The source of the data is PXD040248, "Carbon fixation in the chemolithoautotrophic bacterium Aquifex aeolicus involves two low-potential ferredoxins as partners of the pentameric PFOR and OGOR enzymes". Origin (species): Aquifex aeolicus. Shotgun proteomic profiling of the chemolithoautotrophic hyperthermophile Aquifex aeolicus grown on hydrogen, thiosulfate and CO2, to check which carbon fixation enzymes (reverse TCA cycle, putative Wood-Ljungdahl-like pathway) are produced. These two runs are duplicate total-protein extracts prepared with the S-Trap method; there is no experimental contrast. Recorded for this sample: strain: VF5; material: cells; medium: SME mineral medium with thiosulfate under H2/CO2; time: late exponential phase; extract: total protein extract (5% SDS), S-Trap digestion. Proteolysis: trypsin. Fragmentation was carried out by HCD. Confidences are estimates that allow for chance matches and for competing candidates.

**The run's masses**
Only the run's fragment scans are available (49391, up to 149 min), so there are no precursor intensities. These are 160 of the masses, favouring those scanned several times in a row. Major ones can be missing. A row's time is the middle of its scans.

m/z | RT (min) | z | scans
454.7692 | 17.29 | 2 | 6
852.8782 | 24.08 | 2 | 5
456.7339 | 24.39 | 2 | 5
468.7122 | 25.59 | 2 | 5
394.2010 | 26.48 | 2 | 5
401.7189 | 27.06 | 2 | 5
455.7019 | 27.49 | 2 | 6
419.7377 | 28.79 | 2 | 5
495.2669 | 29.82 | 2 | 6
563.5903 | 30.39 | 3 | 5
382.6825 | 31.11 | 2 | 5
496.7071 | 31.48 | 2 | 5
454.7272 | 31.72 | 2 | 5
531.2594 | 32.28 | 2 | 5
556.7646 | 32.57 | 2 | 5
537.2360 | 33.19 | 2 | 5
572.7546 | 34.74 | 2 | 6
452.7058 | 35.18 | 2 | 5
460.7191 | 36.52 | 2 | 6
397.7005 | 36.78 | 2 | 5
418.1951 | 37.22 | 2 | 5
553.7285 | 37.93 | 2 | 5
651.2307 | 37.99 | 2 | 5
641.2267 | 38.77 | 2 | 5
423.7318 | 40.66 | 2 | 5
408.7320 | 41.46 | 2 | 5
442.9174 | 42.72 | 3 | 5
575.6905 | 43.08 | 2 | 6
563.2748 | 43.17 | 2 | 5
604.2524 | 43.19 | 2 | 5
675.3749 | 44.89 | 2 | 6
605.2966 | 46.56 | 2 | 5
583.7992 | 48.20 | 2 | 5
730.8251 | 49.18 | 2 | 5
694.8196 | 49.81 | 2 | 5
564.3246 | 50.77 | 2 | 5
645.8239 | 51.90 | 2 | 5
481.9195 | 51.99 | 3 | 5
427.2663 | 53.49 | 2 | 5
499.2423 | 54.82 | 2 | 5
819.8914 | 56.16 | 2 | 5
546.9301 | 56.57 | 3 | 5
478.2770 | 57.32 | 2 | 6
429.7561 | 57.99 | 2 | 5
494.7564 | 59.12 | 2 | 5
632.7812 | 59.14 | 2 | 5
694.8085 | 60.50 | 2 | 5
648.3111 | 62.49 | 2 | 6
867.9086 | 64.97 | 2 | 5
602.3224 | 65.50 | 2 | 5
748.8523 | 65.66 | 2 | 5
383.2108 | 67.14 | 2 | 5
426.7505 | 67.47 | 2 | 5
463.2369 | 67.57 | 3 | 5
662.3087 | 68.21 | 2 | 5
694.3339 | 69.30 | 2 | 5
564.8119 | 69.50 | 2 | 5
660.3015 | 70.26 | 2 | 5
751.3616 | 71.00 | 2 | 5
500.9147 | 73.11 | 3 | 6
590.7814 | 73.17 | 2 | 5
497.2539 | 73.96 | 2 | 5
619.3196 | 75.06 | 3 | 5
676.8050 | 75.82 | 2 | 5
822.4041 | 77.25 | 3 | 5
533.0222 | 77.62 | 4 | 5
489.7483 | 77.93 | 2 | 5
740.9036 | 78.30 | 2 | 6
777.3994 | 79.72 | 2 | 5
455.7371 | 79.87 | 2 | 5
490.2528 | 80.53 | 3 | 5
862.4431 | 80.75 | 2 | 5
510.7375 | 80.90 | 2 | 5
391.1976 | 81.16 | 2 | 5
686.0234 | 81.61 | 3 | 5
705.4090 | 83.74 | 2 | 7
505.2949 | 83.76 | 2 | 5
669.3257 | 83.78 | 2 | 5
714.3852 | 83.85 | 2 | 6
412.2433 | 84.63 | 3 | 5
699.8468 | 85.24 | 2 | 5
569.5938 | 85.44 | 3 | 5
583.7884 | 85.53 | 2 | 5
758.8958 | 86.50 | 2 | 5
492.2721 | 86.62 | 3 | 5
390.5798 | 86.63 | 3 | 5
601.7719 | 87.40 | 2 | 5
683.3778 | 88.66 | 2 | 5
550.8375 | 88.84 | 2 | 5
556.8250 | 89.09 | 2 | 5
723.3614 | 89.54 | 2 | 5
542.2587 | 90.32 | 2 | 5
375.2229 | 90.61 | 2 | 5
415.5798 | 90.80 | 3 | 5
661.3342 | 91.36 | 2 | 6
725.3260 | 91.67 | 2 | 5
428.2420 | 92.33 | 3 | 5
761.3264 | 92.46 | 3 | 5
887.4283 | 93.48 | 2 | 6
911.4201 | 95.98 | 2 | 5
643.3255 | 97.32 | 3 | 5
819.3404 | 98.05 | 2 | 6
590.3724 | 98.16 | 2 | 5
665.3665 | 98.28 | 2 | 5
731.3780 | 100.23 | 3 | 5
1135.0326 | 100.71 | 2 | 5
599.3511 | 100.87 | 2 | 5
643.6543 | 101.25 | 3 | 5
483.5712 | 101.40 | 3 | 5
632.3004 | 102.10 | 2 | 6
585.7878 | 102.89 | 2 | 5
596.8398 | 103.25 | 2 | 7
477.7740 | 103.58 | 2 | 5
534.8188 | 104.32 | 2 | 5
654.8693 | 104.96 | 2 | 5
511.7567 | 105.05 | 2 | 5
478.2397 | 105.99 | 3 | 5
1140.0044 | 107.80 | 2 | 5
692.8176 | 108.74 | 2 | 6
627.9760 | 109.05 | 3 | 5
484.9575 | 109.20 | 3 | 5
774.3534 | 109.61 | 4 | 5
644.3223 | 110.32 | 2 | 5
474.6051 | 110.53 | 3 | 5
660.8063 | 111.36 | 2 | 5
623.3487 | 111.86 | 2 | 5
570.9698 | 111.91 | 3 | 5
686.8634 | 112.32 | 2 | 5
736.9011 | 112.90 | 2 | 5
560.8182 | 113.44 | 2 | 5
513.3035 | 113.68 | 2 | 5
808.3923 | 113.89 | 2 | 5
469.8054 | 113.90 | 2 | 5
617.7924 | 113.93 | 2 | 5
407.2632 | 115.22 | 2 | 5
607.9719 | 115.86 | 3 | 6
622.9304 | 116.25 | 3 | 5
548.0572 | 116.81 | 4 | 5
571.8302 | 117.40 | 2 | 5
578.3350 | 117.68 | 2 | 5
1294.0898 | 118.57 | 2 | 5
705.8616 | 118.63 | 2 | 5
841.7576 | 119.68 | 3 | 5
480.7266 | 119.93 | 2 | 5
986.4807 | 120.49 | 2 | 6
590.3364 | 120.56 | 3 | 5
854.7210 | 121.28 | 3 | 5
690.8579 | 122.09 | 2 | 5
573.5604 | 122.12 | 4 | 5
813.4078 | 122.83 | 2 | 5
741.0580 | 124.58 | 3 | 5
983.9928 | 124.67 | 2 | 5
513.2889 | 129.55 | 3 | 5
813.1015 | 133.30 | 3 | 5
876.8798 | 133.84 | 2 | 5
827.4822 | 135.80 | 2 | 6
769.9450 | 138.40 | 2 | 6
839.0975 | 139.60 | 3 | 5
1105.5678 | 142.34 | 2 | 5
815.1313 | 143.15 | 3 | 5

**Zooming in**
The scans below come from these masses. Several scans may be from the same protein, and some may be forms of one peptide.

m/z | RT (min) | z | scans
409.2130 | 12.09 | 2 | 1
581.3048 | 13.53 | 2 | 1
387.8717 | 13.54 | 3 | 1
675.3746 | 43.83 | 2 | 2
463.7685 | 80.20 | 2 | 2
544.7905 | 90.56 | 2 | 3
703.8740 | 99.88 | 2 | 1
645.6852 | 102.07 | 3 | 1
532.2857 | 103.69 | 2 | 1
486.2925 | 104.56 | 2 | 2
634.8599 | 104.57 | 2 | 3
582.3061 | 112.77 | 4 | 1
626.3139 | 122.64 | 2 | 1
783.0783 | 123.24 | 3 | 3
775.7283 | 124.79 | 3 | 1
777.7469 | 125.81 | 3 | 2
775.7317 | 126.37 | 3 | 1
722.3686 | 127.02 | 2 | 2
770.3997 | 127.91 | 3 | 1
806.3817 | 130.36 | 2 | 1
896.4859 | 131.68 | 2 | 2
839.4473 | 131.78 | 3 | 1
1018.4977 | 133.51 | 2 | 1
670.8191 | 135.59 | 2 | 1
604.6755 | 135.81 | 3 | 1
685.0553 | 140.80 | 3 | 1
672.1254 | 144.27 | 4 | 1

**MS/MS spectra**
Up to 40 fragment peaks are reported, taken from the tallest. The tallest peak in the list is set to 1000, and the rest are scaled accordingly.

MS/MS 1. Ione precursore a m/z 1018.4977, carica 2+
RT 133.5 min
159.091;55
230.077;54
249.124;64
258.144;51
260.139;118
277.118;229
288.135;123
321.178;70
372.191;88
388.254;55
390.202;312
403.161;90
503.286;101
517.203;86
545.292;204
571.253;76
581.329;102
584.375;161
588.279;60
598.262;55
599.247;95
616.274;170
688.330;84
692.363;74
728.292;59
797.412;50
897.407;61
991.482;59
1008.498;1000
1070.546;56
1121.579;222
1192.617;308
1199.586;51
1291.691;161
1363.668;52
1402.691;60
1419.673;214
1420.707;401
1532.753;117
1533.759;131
Putative IDs: {"TWDNVEVAIPNSEFLSSK": "very high"}
From: Mechanosensitive ion channel (aq_1013, O67128)
Peak identities: 159.09: Imm-W, 230.08: DN internal, 249.12: EF-CO internal, 260.14: a2+, 277.12: EF internal, 288.14: b2+, 321.18: y3+, 372.19: EFL-H2O internal, 390.20: EFL internal, 403.16: b3+, 517.20: b4+, 581.33: y5+, 588.28: a5+, 598.26: b5-H2O+, 599.25: b5-NH3+, 616.27: b5+, 688.33: PNSEFL internal, 692.36: y6-H2O+, 728.29: b6-NH3+, 797.41: y7+, 897.41: b8-H2O+, 991.48: y9-NH3+, 1008.50: y9+, 1121.58: y10+, 1192.62: y11+, 1291.69: y12+

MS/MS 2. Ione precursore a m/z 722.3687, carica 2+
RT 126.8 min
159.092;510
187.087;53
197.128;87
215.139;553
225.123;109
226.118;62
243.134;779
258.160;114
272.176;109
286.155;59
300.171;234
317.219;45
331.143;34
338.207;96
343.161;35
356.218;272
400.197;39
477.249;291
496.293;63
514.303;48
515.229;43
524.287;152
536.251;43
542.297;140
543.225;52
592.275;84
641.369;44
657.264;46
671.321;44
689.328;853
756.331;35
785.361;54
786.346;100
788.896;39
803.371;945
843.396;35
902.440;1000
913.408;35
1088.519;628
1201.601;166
Putative IDs: {"ELLWVNPDC(+57.02)GLK": "very high"}
From: 5-methyltetrahydropteroyltriglutamate--homocysteine methyltransferase (metE, O67606)
Peak identities: 159.09: Imm-W, 215.14: a2+, 225.12: b2-H2O+, 243.13: b2+, 258.16: WV-CO internal, 272.18: LW-CO internal, 286.16: WV internal, 300.17: LW internal, 317.22: y3+, 331.14: C(+57.02)GL internal, 338.21: b3-H2O+, 356.22: b3+, 400.20: WVN internal, 477.25: y4+, 514.30: a4+, 524.29: b4-H2O+, 536.25: y9-NH3++, 542.30: b4+, 543.23: PDC(+57.02)GL internal, 592.28: y5+, 641.37: b5+, 671.32: y6-H2O+, 689.33: y6+, 785.36: y7-H2O+, 786.35: y7-NH3+, 803.37: y7+, 902.44: y8+, 1088.52: y9+, 1201.60: y10+

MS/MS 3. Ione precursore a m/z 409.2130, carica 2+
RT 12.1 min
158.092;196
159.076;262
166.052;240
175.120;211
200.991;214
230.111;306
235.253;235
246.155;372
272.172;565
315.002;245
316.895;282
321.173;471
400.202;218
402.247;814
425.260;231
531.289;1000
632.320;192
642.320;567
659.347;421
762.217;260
Putative IDs: {"GTQEGVAR": "very high"}
From: ATP synthase subunit c (atpE, O66564)
Peak identities: 158.09: y1-NH3+, 159.08: b2+, 175.12: y1+, 246.16: y2+, 321.17: y6-H2O++, 400.20: parent-H2O++, 402.25: y4+, 531.29: y5+, 642.32: y6-NH3+, 659.35: y6+

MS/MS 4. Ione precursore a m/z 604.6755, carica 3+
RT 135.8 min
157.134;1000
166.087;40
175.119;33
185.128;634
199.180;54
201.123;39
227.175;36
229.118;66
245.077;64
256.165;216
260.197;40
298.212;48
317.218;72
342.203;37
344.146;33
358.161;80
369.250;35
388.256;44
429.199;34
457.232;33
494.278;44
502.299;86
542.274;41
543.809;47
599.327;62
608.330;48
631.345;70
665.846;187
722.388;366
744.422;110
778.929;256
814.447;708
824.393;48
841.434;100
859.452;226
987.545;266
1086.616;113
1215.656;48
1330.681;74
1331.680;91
Putative IDs: {"ALALLDEVKDLENAGIK": "very high"}
From: 5-methyltetrahydropteroyltriglutamate--homocysteine methyltransferase (metE, O67606)
Peak identities: 157.13: a2+, 185.13: b2+, 199.18: LL-CO internal, 201.12: LD-CO internal, 227.18: LL internal, 229.12: LD internal, 245.08: DE internal, 256.17: b3+, 260.20: y2+, 298.21: LAL internal, 317.22: y3+, 342.20: LLD internal, 344.15: DEV internal, 358.16: LDE internal, 369.25: b4+, 388.26: y4+, 457.23: LDEV internal, 494.28: y9++, 502.30: y5+, 543.81: y10++, 599.33: y11-H2O++, 608.33: y11++, 631.35: y6+, 665.85: y12++, 722.39: y13++, 744.42: y7+, 778.93: y14++, 814.45: y15++, 841.43: y8-H2O+, 859.45: y8+, 987.55: y9+, 1086.62: y10+, 1215.66: y11+, 1330.68: y12+, 1331.68: y12+ isotope

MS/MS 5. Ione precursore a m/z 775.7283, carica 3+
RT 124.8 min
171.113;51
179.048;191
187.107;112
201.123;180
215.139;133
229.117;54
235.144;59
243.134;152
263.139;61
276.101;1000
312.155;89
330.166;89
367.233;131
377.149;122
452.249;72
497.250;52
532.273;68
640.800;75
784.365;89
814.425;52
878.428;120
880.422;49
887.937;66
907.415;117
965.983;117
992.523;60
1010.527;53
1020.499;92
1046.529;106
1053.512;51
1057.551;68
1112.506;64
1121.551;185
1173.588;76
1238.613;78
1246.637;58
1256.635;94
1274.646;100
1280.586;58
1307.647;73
Putative IDs: {"(-17.03)-QIGIGVYDIHSPAIPTKEEM(+15.99)K": "high"}
From: 5-methyltetrahydropteroyltriglutamate--homocysteine methyltransferase (metE, O67606)
Peak identities: 452.25: b5+, 814.43: b16-H2O++, 878.43: y7+, 887.94: y15++, 965.98: y17++, 1246.64: y11+

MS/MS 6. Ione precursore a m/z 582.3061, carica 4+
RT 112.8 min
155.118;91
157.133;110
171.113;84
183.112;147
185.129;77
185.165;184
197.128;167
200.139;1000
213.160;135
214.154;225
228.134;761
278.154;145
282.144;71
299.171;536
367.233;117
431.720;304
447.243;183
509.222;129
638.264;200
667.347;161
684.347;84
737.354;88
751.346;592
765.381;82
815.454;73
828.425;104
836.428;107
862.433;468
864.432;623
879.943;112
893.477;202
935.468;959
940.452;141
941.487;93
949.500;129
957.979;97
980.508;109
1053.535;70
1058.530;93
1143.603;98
Putative IDs: {"QIGIGVYDIHSPAIPTKEEMK": "high"}
From: 5-methyltetrahydropteroyltriglutamate--homocysteine methyltransferase (metE, O67606)
Peak identities: 214.15: a2+, 228.13: GIG internal, 278.15: y2+, 282.14: b3-NH3+, 299.17: b3+, 431.72: y7++, 667.35: b13-H2O++, 684.35: y12++, 765.38: y6+, 828.43: b8-H2O+, 862.43: y7+, 879.94: y15++, 957.98: y17++, 1143.60: y10+

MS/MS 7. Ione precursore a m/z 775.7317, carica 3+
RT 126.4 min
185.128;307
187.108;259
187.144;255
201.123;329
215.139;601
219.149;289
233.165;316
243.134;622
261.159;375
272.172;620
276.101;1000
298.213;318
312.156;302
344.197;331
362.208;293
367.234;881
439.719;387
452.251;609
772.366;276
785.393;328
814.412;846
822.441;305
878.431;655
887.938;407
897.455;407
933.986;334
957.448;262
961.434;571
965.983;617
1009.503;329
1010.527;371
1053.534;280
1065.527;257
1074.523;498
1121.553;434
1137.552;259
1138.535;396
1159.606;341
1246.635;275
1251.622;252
Same precursor as scan 5, but 2 min later. The peaks in common include that scan's b5+, y7+, y11+, y15++ and y17++.
Putative IDs: {"(-17.03)-QIGIGVYDIHSPAIPTKEEM(+15.99)K": "high"}
From: 5-methyltetrahydropteroyltriglutamate--homocysteine methyltransferase (metE, O67606)
Peak identities: 439.72: y7++, 452.25: b5+, 878.43: y7+, 887.94: y15++, 933.99: y17-CH4SO++, 965.98: y17++, 1159.61: y10+, 1246.64: y11+

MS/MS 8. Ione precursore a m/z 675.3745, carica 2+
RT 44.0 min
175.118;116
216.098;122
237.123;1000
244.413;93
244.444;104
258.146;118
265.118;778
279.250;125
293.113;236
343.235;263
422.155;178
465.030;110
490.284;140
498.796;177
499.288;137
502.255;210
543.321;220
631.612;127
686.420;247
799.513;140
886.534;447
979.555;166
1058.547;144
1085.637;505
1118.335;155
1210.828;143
Putative IDs: {"TYAQSLTNKPVK": "high"}
From: 5-methyltetrahydropteroyltriglutamate--homocysteine methyltransferase (metE, O67606)
Peak identities: 216.10: QS internal, 237.12: a2+, 265.12: b2+, 343.24: y3+, 498.80: y9-H2O++, 499.29: y9-NH3++, 543.32: y10++, 686.42: y6+, 799.51: y7+, 886.53: y8+, 1085.64: y10+

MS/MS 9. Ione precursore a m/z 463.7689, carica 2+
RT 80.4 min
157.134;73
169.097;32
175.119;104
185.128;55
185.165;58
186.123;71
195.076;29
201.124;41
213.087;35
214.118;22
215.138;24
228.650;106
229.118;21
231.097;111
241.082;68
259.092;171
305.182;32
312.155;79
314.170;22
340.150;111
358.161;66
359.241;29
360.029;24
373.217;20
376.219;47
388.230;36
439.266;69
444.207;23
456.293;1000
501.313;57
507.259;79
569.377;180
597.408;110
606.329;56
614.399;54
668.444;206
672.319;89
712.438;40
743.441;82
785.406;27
Putative IDs: {"EEVIPALR": "very high"}
From: 5-methyltetrahydropteroyltriglutamate--homocysteine methyltransferase (metE, O67606)
Peak identities: 157.13: AL-CO internal, 169.10: PA internal, 175.12: y1+, 185.13: AL internal, 201.12: EV-CO internal, 228.65: y4++, 229.12: EV internal, 231.10: a2+, 241.08: b2-H2O+, 259.09: b2+, 340.15: b3-H2O+, 358.16: b3+, 359.24: y3+, 439.27: y4-NH3+, 456.29: y4+, 569.38: y5+, 668.44: y6+

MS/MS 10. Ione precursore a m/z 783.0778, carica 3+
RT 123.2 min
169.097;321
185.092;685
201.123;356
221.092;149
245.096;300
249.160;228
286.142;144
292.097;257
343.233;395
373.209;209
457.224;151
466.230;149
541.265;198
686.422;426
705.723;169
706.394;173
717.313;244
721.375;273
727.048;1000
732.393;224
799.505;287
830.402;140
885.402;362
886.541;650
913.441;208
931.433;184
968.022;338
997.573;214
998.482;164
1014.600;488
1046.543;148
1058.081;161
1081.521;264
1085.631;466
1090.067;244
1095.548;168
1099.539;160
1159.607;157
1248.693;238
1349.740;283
Relative to scan 8, this peptide measures about 997.48 Da heavier. The peaks in common include scan 8's y3+, y6+, y7+, y8+ and y10+.
Putative IDs: {"PAPM(+15.99)TLEEITYAQSLTNKPVK": "very high"}
From: 5-methyltetrahydropteroyltriglutamate--homocysteine methyltransferase (metE, O67606)
Peak identities: 169.10: b2+, 201.12: SL internal, 245.10: PM(+15.99) internal, 343.23: y3+, 686.42: y6+, 717.31: PM(+15.99)TLEE internal, 727.05: y19+++, 799.51: y7+, 885.40: b8+, 886.54: y8+, 968.02: y17++, 997.57: y9-NH3+, 998.48: b9+, 1014.60: y9+, 1081.52: b10-H2O+, 1085.63: y10+, 1090.07: y19++, 1099.54: b10+, 1248.69: y11+, 1349.74: y12+

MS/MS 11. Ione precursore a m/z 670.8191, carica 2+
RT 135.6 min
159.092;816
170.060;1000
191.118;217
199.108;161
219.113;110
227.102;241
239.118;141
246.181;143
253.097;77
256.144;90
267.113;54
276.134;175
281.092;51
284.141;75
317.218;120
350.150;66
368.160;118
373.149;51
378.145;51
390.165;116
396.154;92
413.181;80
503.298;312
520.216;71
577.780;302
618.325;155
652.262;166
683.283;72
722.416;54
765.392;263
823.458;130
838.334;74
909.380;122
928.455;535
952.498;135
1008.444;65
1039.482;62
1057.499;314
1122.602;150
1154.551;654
Putative IDs: {"WPEYFDWAVK": "very high"}
From: 5-methyltetrahydropteroyltriglutamate--homocysteine methyltransferase (metE, O67606)
Peak identities: 159.09: Imm-W, 199.11: PE-CO internal, 227.10: PE internal, 246.18: y2+, 256.14: a2+, 284.14: b2+, 317.22: y3+, 373.15: DWA internal, 390.17: PEY internal, 413.18: b3+, 503.30: y4+, 520.22: FDWA internal, 577.78: y9++, 618.33: y5+, 652.26: PEYFD internal, 765.39: y6+, 838.33: b6+, 928.46: y7+, 1039.48: y8-H2O+, 1057.50: y8+, 1154.55: y9+

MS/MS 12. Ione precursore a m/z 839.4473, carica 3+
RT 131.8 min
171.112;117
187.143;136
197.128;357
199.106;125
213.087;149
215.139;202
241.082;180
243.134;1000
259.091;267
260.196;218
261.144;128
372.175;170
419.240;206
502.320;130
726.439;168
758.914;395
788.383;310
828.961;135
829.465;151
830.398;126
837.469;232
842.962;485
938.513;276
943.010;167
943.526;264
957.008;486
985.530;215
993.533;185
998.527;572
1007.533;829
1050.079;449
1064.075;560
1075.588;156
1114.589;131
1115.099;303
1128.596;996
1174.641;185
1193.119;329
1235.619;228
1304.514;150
Putative IDs: {"VYRPPIIYGDVSRPAPMTLEEI": "high"}
From: 5-methyltetrahydropteroyltriglutamate--homocysteine methyltransferase (metE, O67606)
Peak identities: 187.14: TL-CO internal, 197.13: TL-H2O internal, 215.14: TL internal, 241.08: EE-H2O internal, 243.13: y2-H2O+, 259.09: EE internal, 261.14: y2+, 372.18: y3-H2O+, 419.24: b3+, 758.91: b13++, 842.96: b15++, 957.01: b17++, 998.53: b18-H2O++, 1007.53: b18++, 1064.08: b19++, 1128.60: b20++, 1193.12: b21++

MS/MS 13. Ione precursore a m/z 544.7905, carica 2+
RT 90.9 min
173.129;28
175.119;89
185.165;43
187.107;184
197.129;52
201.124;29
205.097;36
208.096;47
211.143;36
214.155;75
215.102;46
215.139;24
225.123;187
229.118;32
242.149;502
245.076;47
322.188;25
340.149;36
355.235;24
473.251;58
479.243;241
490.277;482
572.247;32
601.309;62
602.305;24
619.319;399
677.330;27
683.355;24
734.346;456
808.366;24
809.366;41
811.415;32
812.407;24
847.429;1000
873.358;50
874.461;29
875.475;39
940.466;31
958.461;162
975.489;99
Putative IDs: {"IQIDEPAFR": "very high"}
From: 5-methyltetrahydropteroyltriglutamate--homocysteine methyltransferase (metE, O67606)
Peak identities: 175.12: y1+, 201.12: ID-CO internal, 214.16: a2+, 225.12: b2-NH3+, 229.12: ID internal, 242.15: b2+, 245.08: DE internal, 322.19: y2+, 355.24: b3+, 473.25: y4-NH3+, 479.24: y8-H2O++, 490.28: y4+, 601.31: y5-H2O+, 619.32: y5+, 734.35: y6+, 847.43: y7+, 958.46: y8-NH3+, 975.49: y8+

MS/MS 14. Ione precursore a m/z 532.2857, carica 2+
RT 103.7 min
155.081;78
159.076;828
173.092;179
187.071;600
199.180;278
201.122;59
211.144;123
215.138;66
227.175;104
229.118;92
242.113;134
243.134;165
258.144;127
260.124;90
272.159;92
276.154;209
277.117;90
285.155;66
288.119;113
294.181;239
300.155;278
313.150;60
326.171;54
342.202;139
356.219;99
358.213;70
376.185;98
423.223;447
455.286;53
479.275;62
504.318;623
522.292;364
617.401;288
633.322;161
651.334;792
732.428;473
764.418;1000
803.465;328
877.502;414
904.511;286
Putative IDs: {"GEIIEVFEK": "very high"}
From: 5-methyltetrahydropteroyltriglutamate--homocysteine methyltransferase (metE, O67606)
Peak identities: 159.08: a2+, 187.07: b2+, 199.18: II-CO internal, 201.12: EV-CO internal, 215.14: EI-CO internal, 227.18: II internal, 229.12: EV internal, 243.13: EI internal, 258.14: y2-H2O+, 272.16: a3+, 276.15: y2+, 277.12: FE internal, 300.16: b3+, 326.17: y5++, 342.20: IEV internal, 356.22: EII internal, 376.19: EVF internal, 423.22: y3+, 455.29: IIEV internal, 522.29: y4+, 633.32: y5-H2O+, 651.33: y5+, 764.42: y6+, 877.50: y7+
Likely also present: SATADLPLFK (2+), giving 260.12: b3+, 294.18: y2+, 504.32: y4+, 617.40: y5+, 732.43: y6+, 803.47: y7+, 904.51: y8+

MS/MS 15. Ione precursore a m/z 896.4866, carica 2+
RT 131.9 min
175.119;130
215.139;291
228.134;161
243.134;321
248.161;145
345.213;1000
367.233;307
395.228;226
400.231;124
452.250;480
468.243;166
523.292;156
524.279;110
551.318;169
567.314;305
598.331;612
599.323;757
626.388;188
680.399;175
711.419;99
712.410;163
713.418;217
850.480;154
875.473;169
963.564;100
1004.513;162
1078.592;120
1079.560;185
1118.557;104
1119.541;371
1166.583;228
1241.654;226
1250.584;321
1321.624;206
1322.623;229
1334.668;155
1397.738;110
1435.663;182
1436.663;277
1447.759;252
Relative to scan 7, the neutral mass is about 533.21 Da lighter. Shared peaks include scan 7's b5+. Moved by the same mass: that scan's y7+ to 345.21 (y3+ here), y10+ to 626.39 (y6+ here), y11+ to 713.42 (y7+ here).
Putative IDs: {"(-17.03)-QIGIGVYDIHSPAIPTK": "very high"}
From: 5-methyltetrahydropteroyltriglutamate--homocysteine methyltransferase (metE, O67606)
Peak identities: 228.13: GIG internal, 248.16: y2+, 345.21: y3+, 367.23: a4+, 395.23: b4+, 452.25: b5+, 551.32: b6+, 626.39: y6+, 713.42: y7+, 850.48: y8+, 963.56: y9+, 1078.59: y10+, 1079.56: b10+, 1166.58: b11+, 1241.65: y11+, 1334.67: b13+, 1397.74: y13+, 1447.76: b14+

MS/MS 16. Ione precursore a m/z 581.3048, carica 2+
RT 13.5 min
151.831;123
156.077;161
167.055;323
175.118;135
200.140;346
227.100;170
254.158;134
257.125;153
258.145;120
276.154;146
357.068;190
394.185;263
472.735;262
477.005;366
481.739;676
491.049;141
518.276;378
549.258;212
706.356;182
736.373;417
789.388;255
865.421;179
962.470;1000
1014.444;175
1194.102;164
Putative IDs: {"AKPETQIHTH": "very high"}
From: 5-methyltetrahydropteroyltriglutamate--homocysteine methyltransferase (metE, O67606)
Peak identities: 156.08: y1+, 200.14: b2+, 257.13: y2+, 394.19: y3+, 472.74: y8-H2O++, 481.74: y8++, 706.36: PETQIH internal, 736.37: y6+, 865.42: y7+, 962.47: y8+

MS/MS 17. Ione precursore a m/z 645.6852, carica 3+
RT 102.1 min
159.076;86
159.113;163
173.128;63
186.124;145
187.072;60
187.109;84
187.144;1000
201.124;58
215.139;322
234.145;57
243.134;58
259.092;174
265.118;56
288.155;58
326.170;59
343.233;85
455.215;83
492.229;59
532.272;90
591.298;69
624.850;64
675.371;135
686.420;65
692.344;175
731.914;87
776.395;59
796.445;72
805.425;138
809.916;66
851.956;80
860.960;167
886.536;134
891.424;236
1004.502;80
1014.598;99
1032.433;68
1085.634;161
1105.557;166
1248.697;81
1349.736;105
Relative to scan 8, this peptide measures about 585.30 Da heavier. The peaks in common include that scan's y3+, y6+, y8+ and y10+.
Putative IDs: {"TLEEITYAQSLTNKPVK": "very high"}
From: 5-methyltetrahydropteroyltriglutamate--homocysteine methyltransferase (metE, O67606)
Peak identities: 173.13: SL-CO internal, 187.14: a2+, 201.12: SL internal, 215.14: b2+, 243.13: LE internal, 259.09: EE internal, 265.12: TY internal, 326.17: b3-H2O+, 343.23: y3+, 455.22: b4-H2O+, 624.85: y11++, 675.37: y12++, 686.42: y6+, 731.91: y13++, 796.45: y14++, 851.96: y15-H2O++, 860.96: y15++, 886.54: y8+, 1014.60: y9+, 1085.63: y10+, 1248.70: y11+, 1349.74: y12+

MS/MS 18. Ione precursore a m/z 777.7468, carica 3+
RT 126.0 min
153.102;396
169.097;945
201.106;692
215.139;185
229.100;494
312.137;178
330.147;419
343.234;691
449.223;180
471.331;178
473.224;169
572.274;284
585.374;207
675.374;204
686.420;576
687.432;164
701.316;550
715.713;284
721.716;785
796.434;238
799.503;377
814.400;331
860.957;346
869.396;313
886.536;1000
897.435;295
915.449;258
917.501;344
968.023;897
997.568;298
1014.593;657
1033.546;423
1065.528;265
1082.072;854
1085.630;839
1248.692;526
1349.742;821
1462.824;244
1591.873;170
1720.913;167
Compared with scan 10, this peptide measures about 15.99 Da lighter. Shared peaks include scan 10's y6+, y7+, y8+, y9+, y10+, y11+, y12+ and y17++. Shifted by that mass, divided by the ion's charge: scan 10's y19++ to 1082.07, y19+++ to 721.72.
Putative IDs: {"PAPMTLEEITYAQSLTNKPVK": "very high"}
From: 5-methyltetrahydropteroyltriglutamate--homocysteine methyltransferase (metE, O67606)
Peak identities: 169.10: b2+, 201.11: PM-CO internal, 215.14: TL internal, 229.10: PM internal, 312.14: PMT-H2O internal, 330.15: PMT internal, 343.23: y3+, 471.33: y4+, 473.22: TLEE internal, 572.27: PMTLE internal, 585.37: y5+, 675.37: y12++, 686.42: y6+, 701.32: PMTLEE internal, 721.72: y19+++, 796.43: y14++, 799.50: y7+, 860.96: y15++, 886.54: y8+, 917.50: y16++, 968.02: y17++, 997.57: y9-NH3+, 1014.59: y9+, 1033.55: y18++, 1065.53: b10-H2O+, 1082.07: y19++, 1085.63: y10+, 1248.69: y11+, 1349.74: y12+, 1462.82: y13+, 1591.87: y14+, 1720.91: y15+

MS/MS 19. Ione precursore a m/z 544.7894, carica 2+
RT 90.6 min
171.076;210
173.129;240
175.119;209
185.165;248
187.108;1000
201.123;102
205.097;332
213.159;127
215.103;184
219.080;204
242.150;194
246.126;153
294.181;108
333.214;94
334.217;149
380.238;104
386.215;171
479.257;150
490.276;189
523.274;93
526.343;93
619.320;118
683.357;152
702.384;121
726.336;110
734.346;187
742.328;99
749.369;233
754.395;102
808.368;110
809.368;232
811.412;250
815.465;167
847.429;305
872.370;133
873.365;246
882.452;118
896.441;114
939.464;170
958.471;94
The same precursor as scan 13 and at about the same time. Recurring here: scan 13's b2+, y1+, y4+, y5+, y6+ and y7+.
Putative IDs: {"IQIDEPAFR": "very high"}
From: 5-methyltetrahydropteroyltriglutamate--homocysteine methyltransferase (metE, O67606)
Peak identities: 175.12: y1+, 242.15: b2+, 490.28: y4+, 619.32: y5+, 734.35: y6+, 847.43: y7+, 958.47: y8-NH3+

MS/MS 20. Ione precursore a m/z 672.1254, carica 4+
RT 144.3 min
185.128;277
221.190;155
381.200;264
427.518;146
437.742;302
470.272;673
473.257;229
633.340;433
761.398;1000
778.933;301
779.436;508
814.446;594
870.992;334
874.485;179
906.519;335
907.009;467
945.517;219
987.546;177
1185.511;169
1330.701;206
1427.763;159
Compared with scan 4, this peptide measures about 873.47 Da heavier. The peaks in common include scan 4's y9+, y12+, y14++ and y15++.
Putative IDs: {"REIAYQIALALLDEVKDLENAGIK": "high"}
From: 5-methyltetrahydropteroyltriglutamate--homocysteine methyltransferase (metE, O67606)
Peak identities: 185.13: IA internal, 381.20: b6++, 437.74: b7++, 470.27: b4+, 473.26: b8++, 633.34: b5+, 761.40: b6+, 778.93: y14++, 779.44: y14++ isotope, 814.45: y15++, 870.99: y16++, 874.49: b7+, 906.52: y17++, 945.52: b8+, 987.55: y9+, 1330.70: y12+

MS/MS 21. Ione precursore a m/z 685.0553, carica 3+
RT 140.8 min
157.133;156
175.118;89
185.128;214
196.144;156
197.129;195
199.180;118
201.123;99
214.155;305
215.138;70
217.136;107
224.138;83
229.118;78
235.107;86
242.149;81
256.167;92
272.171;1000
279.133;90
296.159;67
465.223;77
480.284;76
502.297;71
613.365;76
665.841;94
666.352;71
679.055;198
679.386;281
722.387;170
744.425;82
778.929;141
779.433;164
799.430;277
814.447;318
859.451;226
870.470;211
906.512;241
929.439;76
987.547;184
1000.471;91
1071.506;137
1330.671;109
Relative to scan 4, the neutral mass is about 241.14 Da heavier. Shared peaks include that scan's y5+, y7+, y8+, y9+, y12++, y13++, y14++ and y15++.
Putative IDs: {"QIALALLDEVKDLENAGIK": "very high"}
From: 5-methyltetrahydropteroyltriglutamate--homocysteine methyltransferase (metE, O67606)
Peak identities: 157.13: IA-CO internal, 185.13: IA internal, 201.12: LD-CO internal, 214.16: a2+, 224.14: b2-H2O+, 229.12: LD internal, 242.15: b2+, 256.17: ALA internal, 296.16: b3-NH3+, 480.28: b5-NH3+, 502.30: y5+, 665.84: y12++, 679.06: parent-H2O+++, 679.39: parent-NH3+++, 722.39: y13++, 744.43: y7+, 778.93: y14++, 779.43: y14++ isotope, 814.45: y15++, 859.45: y8+, 906.51: y17++, 987.55: y9+

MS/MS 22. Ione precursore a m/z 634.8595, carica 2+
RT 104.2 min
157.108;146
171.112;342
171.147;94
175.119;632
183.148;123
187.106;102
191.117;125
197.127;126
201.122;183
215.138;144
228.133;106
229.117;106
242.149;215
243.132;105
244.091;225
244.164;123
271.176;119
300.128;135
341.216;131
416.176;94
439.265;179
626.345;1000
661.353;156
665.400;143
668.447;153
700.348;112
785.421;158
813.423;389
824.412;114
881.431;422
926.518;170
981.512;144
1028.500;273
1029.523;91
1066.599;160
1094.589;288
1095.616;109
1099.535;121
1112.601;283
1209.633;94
Compared with scan 9, the neutral mass is about 342.18 Da heavier. Shared peaks include that scan's y1+ and y6+. Moved by the same mass: scan 9's b3+ to 700.35 (b5+ here).
Putative IDs: {"RWEEVIPALR": "very high"}
From: 5-methyltetrahydropteroyltriglutamate--homocysteine methyltransferase (metE, O67606)
Peak identities: 157.11: y1-H2O+, 175.12: y1+, 201.12: EV-CO internal, 229.12: EV internal, 271.18: y2-NH3+, 439.27: y4-NH3+, 626.35: parent-NH3++, 668.45: y6+, 700.35: b5+, 813.42: b6+, 926.52: y8+, 981.51: b8+, 1066.60: a9+, 1094.59: b9+, 1112.60: y9+

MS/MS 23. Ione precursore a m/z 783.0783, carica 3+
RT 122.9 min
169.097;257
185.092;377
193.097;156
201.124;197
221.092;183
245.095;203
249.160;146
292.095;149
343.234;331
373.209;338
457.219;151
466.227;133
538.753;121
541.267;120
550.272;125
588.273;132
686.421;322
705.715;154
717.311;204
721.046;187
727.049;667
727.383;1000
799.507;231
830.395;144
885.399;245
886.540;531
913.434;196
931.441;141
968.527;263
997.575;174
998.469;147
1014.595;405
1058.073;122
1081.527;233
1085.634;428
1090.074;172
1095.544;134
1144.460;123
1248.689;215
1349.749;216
Same precursor as scan 10 and at about the same time. Recurring here: scan 10's y7+, y8+, y9+, y10+, y11+, y12+, y19++ and y19+++.
Putative IDs: {"PAPM(+15.99)TLEEITYAQSLTNKPVK": "very high"}
From: 5-methyltetrahydropteroyltriglutamate--homocysteine methyltransferase (metE, O67606)
Peak identities: 169.10: b2+, 343.23: y3+, 588.27: PM(+15.99)TLE internal, 686.42: y6+, 717.31: PM(+15.99)TLEE internal, 727.05: y19+++, 727.38: y19+++ isotope, 799.51: y7+, 885.40: b8+, 886.54: y8+, 997.58: y9-NH3+, 998.47: b9+, 1014.60: y9+, 1058.07: y19-CH4SO++, 1081.53: b10-H2O+, 1085.63: y10+, 1090.07: y19++, 1248.69: y11+, 1349.75: y12+

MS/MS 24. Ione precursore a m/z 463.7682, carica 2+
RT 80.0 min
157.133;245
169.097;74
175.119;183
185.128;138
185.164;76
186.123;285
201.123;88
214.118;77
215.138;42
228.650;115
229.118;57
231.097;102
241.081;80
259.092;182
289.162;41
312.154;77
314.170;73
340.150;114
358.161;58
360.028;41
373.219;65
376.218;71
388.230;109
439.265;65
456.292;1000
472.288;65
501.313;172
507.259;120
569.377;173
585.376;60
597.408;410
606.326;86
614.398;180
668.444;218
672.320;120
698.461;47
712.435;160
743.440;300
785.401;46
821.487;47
Same precursor as scan 9 and at about the same time. Shared peaks include scan 9's b2+, b3+, y1+, y4+, y4++, y5+ and y6+.
Putative IDs: {"EEVIPALR": "very high"}
From: 5-methyltetrahydropteroyltriglutamate--homocysteine methyltransferase (metE, O67606)
Peak identities: 157.13: AL-CO internal, 169.10: PA internal, 175.12: y1+, 185.13: AL internal, 201.12: EV-CO internal, 228.65: y4++, 229.12: EV internal, 231.10: a2+, 241.08: b2-H2O+, 259.09: b2+, 340.15: b3-H2O+, 358.16: b3+, 439.27: y4-NH3+, 456.29: y4+, 569.38: y5+, 668.44: y6+

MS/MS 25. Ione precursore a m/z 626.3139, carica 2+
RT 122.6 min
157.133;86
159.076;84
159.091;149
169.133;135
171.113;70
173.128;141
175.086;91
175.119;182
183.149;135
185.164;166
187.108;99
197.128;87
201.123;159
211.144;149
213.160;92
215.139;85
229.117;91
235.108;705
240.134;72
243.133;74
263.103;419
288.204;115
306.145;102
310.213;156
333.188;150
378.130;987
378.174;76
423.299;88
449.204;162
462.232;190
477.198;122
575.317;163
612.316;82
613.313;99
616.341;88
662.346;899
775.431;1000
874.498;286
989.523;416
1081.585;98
Putative IDs: {"DFDVISIEASR": "very high"}
From: 5-methyltetrahydropteroyltriglutamate--homocysteine methyltransferase (metE, O67606)
Peak identities: 159.08: AS internal, 173.13: IS-CO internal, 175.12: y1+, 185.16: VI-CO internal, 201.12: IS internal, 213.16: VI internal, 215.14: IE-CO internal, 235.11: a2+, 243.13: IE internal, 263.10: b2+, 333.19: y3+, 378.13: b3+, 449.20: a4+, 462.23: y4+, 477.20: b4+, 575.32: y5+, 662.35: y6+, 775.43: y7+, 874.50: y8+, 989.52: y9+

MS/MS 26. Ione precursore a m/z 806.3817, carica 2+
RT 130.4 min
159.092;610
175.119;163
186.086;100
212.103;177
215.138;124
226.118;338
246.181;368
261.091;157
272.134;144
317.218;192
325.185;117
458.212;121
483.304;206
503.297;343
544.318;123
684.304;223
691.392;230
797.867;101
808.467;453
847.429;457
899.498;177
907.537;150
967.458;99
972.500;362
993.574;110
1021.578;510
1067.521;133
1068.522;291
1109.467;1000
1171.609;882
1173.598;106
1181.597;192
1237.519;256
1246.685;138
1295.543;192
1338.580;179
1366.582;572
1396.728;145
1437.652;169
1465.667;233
Compared with scan 11, the neutral mass is about 271.13 Da heavier. Shared peaks include scan 11's y2+, y3+ and y4+. Shifted by that mass: that scan's b3+ to 684.30 (b5+ here), b6+ to 1109.47 (b8+ here).
Putative IDs: {"RDWPEYFDWAVK": "very high"}
From: 5-methyltetrahydropteroyltriglutamate--homocysteine methyltransferase (metE, O67606)
Peak identities: 159.09: Imm-W, 246.18: y2+, 272.13: b2+, 317.22: y3+, 458.21: b3+, 503.30: y4+, 684.30: b5+, 797.87: parent-NH3++, 1109.47: b8+, 1295.54: b9+, 1338.58: a10+, 1366.58: b10+, 1437.65: y11-H2O+
Likely also present: RGVVAPLDVNPQPNIPLEEFGR (3+), giving 175.12: y1+, 483.30: b5+, 808.47: b8+, 847.43: y7+, 907.54: b9+, 1021.58: b10+, 1171.61: y10+, 1246.69: b12+

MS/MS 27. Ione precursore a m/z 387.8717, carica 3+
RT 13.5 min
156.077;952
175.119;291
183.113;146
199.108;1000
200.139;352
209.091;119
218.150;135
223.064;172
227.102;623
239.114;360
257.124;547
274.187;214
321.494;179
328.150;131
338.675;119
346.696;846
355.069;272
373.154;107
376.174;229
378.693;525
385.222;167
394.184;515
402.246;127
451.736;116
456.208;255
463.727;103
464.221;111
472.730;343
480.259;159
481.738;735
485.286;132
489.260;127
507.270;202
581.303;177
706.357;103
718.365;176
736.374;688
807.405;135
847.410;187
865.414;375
The same neutral mass as scan 16, at another charge and at about the same time. Shared peaks include scan 16's b2+, y1+, y2+, y3+, y6+, y7+ and y8++.
Putative IDs: {"AKPETQIHTH": "very high"}
From: 5-methyltetrahydropteroyltriglutamate--homocysteine methyltransferase (metE, O67606)
Peak identities: 156.08: y1+, 183.11: b2-NH3+, 199.11: PE-CO internal, 200.14: b2+, 209.09: PE-H2O internal, 227.10: PE internal, 239.11: y2-H2O+, 257.12: y2+, 321.49: y8+++, 328.15: PET internal, 376.17: y3-H2O+, 394.18: y3+, 456.21: PETQ internal, 472.73: y8-H2O++, 480.26: TQIH internal, 481.74: y8++, 489.26: y4-H2O+, 507.27: y4+, 581.30: parent++, 706.36: PETQIH internal, 718.37: y6-H2O+, 736.37: y6+, 847.41: y7-H2O+, 865.41: y7+

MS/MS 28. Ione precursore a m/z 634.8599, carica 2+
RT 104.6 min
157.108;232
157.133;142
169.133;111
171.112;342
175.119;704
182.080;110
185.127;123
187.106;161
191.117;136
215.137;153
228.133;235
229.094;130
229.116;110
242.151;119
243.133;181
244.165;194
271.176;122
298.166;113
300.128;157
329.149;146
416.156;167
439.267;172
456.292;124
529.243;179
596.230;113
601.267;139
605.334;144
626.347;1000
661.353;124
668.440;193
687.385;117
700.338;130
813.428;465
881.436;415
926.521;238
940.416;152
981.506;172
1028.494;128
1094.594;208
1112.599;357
The same precursor as scan 22 and at about the same time. Shared peaks include scan 22's b5+, b6+, b8+, b9+, y1+, y6+, y8+ and y9+.
Putative IDs: {"RWEEVIPALR": "very high"}
From: 5-methyltetrahydropteroyltriglutamate--homocysteine methyltransferase (metE, O67606)
Peak identities: 157.11: y1-H2O+, 157.13: AL-CO internal, 175.12: y1+, 185.13: AL internal, 229.12: EV internal, 271.18: y2-NH3+, 439.27: y4-NH3+, 456.29: y4+, 601.27: b4+, 626.35: parent-NH3++, 668.44: y6+, 700.34: b5+, 813.43: b6+, 926.52: y8+, 981.51: b8+, 1094.59: b9+, 1112.60: y9+

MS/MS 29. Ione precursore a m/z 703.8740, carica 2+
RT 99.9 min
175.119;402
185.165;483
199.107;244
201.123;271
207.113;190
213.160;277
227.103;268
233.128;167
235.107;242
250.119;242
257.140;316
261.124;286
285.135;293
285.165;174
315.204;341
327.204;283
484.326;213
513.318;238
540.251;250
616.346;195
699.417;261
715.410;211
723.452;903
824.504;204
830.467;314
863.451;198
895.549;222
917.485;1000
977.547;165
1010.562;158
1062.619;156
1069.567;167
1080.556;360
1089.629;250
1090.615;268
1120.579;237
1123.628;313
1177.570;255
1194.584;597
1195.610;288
Putative IDs: {"IVNYSMTNPIVR": "very high"}
From: Mechanosensitive ion channel (aq_1013, O67128)
Peak identities: 175.12: y1+, 185.17: a2+, 213.16: b2+, 327.20: b3+, 484.33: y4+, 699.42: y6+, 830.47: y7+, 917.49: y8+, 1080.56: y9+, 1177.57: y10-NH3+, 1194.58: y10+

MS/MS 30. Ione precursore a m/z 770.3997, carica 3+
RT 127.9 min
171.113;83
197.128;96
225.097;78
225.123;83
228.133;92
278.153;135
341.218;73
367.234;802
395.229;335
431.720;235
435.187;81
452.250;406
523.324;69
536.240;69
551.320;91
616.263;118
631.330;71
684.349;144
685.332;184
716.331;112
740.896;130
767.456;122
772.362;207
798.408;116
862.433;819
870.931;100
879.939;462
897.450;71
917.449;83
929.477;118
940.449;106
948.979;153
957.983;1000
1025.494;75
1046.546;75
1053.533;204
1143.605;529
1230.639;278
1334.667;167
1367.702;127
Against scan 5, the neutral mass is about 15.99 Da lighter. The peaks in common include scan 5's b5+. Moved by the same mass, divided by the ion's charge: that scan's y7+ to 862.43, y11+ to 1230.64, y15++ to 879.94, y17++ to 957.98.
Putative IDs: {"(-17.03)-QIGIGVYDIHSPAIPTKEEMK": "very high"}
From: 5-methyltetrahydropteroyltriglutamate--homocysteine methyltransferase (metE, O67606)
Peak identities: 171.11: IG internal, 197.13: a2+, 225.10: HS internal, 225.12: b2+, 228.13: GIG internal, 278.15: y2+, 341.22: IGIG internal, 367.23: a4+, 395.23: b4+, 431.72: y7++, 435.19: GVYD internal, 452.25: b5+, 523.32: a6+, 536.24: y4+, 551.32: b6+, 684.35: y12++, 716.33: PTKEEM internal, 740.90: y13++, 798.41: y14++, 862.43: y7+, 870.93: y15-H2O++, 879.94: y15++, 929.48: y16++, 948.98: y17-H2O++, 957.98: y17++, 1046.55: y9+, 1143.61: y10+, 1230.64: y11+, 1334.67: b13+, 1367.70: y12+

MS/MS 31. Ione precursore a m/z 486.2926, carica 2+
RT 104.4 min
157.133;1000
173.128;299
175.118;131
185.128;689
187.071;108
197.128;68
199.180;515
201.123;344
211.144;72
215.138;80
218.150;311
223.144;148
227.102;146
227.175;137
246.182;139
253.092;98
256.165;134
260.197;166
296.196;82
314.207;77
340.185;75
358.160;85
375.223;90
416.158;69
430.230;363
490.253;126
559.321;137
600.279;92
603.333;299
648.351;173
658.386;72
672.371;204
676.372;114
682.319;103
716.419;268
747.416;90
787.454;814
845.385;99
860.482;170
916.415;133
Against scan 4, the neutral mass is about 840.43 Da lighter. The peaks in common include scan 4's b2+ and b3+. Moved by the same mass: that scan's y10+ to 246.18 (y2+ here), y11+ to 375.22 (y3+ here), y12+ to 490.25 (y4+ here).
Putative IDs: {"ALALLDEVK": "very high"}
From: 5-methyltetrahydropteroyltriglutamate--homocysteine methyltransferase (metE, O67606)
Peak identities: 157.13: a2+, 185.13: b2+, 199.18: LL-CO internal, 227.18: LL internal, 246.18: y2+, 256.17: b3+, 358.16: LDE internal, 375.22: y3+, 490.25: y4+, 603.33: y5+, 716.42: y6+, 787.45: y7+

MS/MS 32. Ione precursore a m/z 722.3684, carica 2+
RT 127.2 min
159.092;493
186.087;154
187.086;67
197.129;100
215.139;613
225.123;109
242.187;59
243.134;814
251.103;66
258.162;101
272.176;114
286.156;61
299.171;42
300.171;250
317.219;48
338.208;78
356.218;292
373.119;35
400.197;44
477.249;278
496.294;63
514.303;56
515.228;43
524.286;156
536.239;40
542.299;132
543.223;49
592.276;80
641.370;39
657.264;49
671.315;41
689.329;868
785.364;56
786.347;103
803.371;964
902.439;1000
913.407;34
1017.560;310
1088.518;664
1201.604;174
The same precursor as scan 2 and at about the same time. Shared peaks include that scan's y3+, y4+, y5+, y6+, y7+, y8+, y9+ and y10+.
Putative IDs: {"ELLWVNPDC(+57.02)GLK": "very high"}
From: 5-methyltetrahydropteroyltriglutamate--homocysteine methyltransferase (metE, O67606)
Peak identities: 159.09: Imm-W, 215.14: a2+, 225.12: b2-H2O+, 242.19: y2-H2O+, 243.13: b2+, 258.16: WV-CO internal, 272.18: LW-CO internal, 286.16: WV internal, 300.17: LW internal, 317.22: y3+, 338.21: b3-H2O+, 356.22: b3+, 373.12: PDC(+57.02) internal, 400.20: WVN internal, 477.25: y4+, 514.30: a4+, 524.29: b4-H2O+, 542.30: b4+, 543.22: PDC(+57.02)GL internal, 592.28: y5+, 641.37: b5+, 671.32: y6-H2O+, 689.33: y6+, 785.36: y7-H2O+, 786.35: y7-NH3+, 803.37: y7+, 902.44: y8+, 1088.52: y9+, 1201.60: y10+

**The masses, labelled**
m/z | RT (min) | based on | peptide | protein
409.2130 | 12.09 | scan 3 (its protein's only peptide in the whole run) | GTQEGVAR | atpE (rests on one peptide)
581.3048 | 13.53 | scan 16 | AKPETQIHTH | metE
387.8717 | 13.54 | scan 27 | AKPETQIHTH | metE
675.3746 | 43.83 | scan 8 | TYAQSLTNKPVK | metE
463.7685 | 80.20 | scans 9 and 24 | EEVIPALR | metE
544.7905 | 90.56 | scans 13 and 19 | IQIDEPAFR | metE
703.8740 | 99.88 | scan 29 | IVNYSMTNPIVR | Mechanosensitive ion channel (O67128)
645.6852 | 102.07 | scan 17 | TLEEITYAQSLTNKPVK | metE
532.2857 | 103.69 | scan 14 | GEIIEVFEK | metE
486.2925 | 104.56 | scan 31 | ALALLDEVK | metE
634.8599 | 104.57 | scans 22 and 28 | RWEEVIPALR | metE
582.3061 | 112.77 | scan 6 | QIGIGVYDIHSPAIPTKEEMK | metE
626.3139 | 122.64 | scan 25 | DFDVISIEASR | metE
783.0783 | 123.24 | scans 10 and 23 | PAPM(+15.99)TLEEITYAQSLTNKPVK | metE
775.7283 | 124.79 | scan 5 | (-17.03)-QIGIGVYDIHSPAIPTKEEM(+15.99)K | metE
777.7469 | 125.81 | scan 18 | PAPMTLEEITYAQSLTNKPVK | metE
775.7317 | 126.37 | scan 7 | (-17.03)-QIGIGVYDIHSPAIPTKEEM(+15.99)K | metE
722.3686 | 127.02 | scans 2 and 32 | ELLWVNPDC(+57.02)GLK | metE
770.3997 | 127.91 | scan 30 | (-17.03)-QIGIGVYDIHSPAIPTKEEMK | metE
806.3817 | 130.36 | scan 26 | RDWPEYFDWAVK | metE
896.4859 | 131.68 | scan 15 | (-17.03)-QIGIGVYDIHSPAIPTK | metE
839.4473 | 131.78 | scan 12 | VYRPPIIYGDVSRPAPMTLEEI | metE
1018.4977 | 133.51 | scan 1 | TWDNVEVAIPNSEFLSSK | Mechanosensitive ion channel (O67128)
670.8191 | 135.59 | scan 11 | WPEYFDWAVK | metE
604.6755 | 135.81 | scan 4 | ALALLDEVKDLENAGIK | metE
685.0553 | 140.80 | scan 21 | QIALALLDEVKDLENAGIK | metE
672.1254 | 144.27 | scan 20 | REIAYQIALALLDEVKDLENAGIK | metE

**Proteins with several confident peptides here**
- Scans 1 and 29: 2 peptides of Mechanosensitive ion channel (aq_1013, O67128). These scans cover residues 296-325 of its 436 residues.
- Scans 2, 4, 5, 6, 7, 8, 9, 10, 11, 12, 13, 14, 15, 16, 17, 18, 19, 20, 21, 22, 23, 24, 25, 26, 27, 28, 30, 31 and 32: 19 peptides of 5-methyltetrahydropteroyltriglutamate--homocysteine methyltransferase (metE, O67606). These scans cover residues 519-552, 574-597, 599-607, 615-626, 634-643, 660-670, 673-681, 688-708, 721-732 and 735-744 of its 761 residues.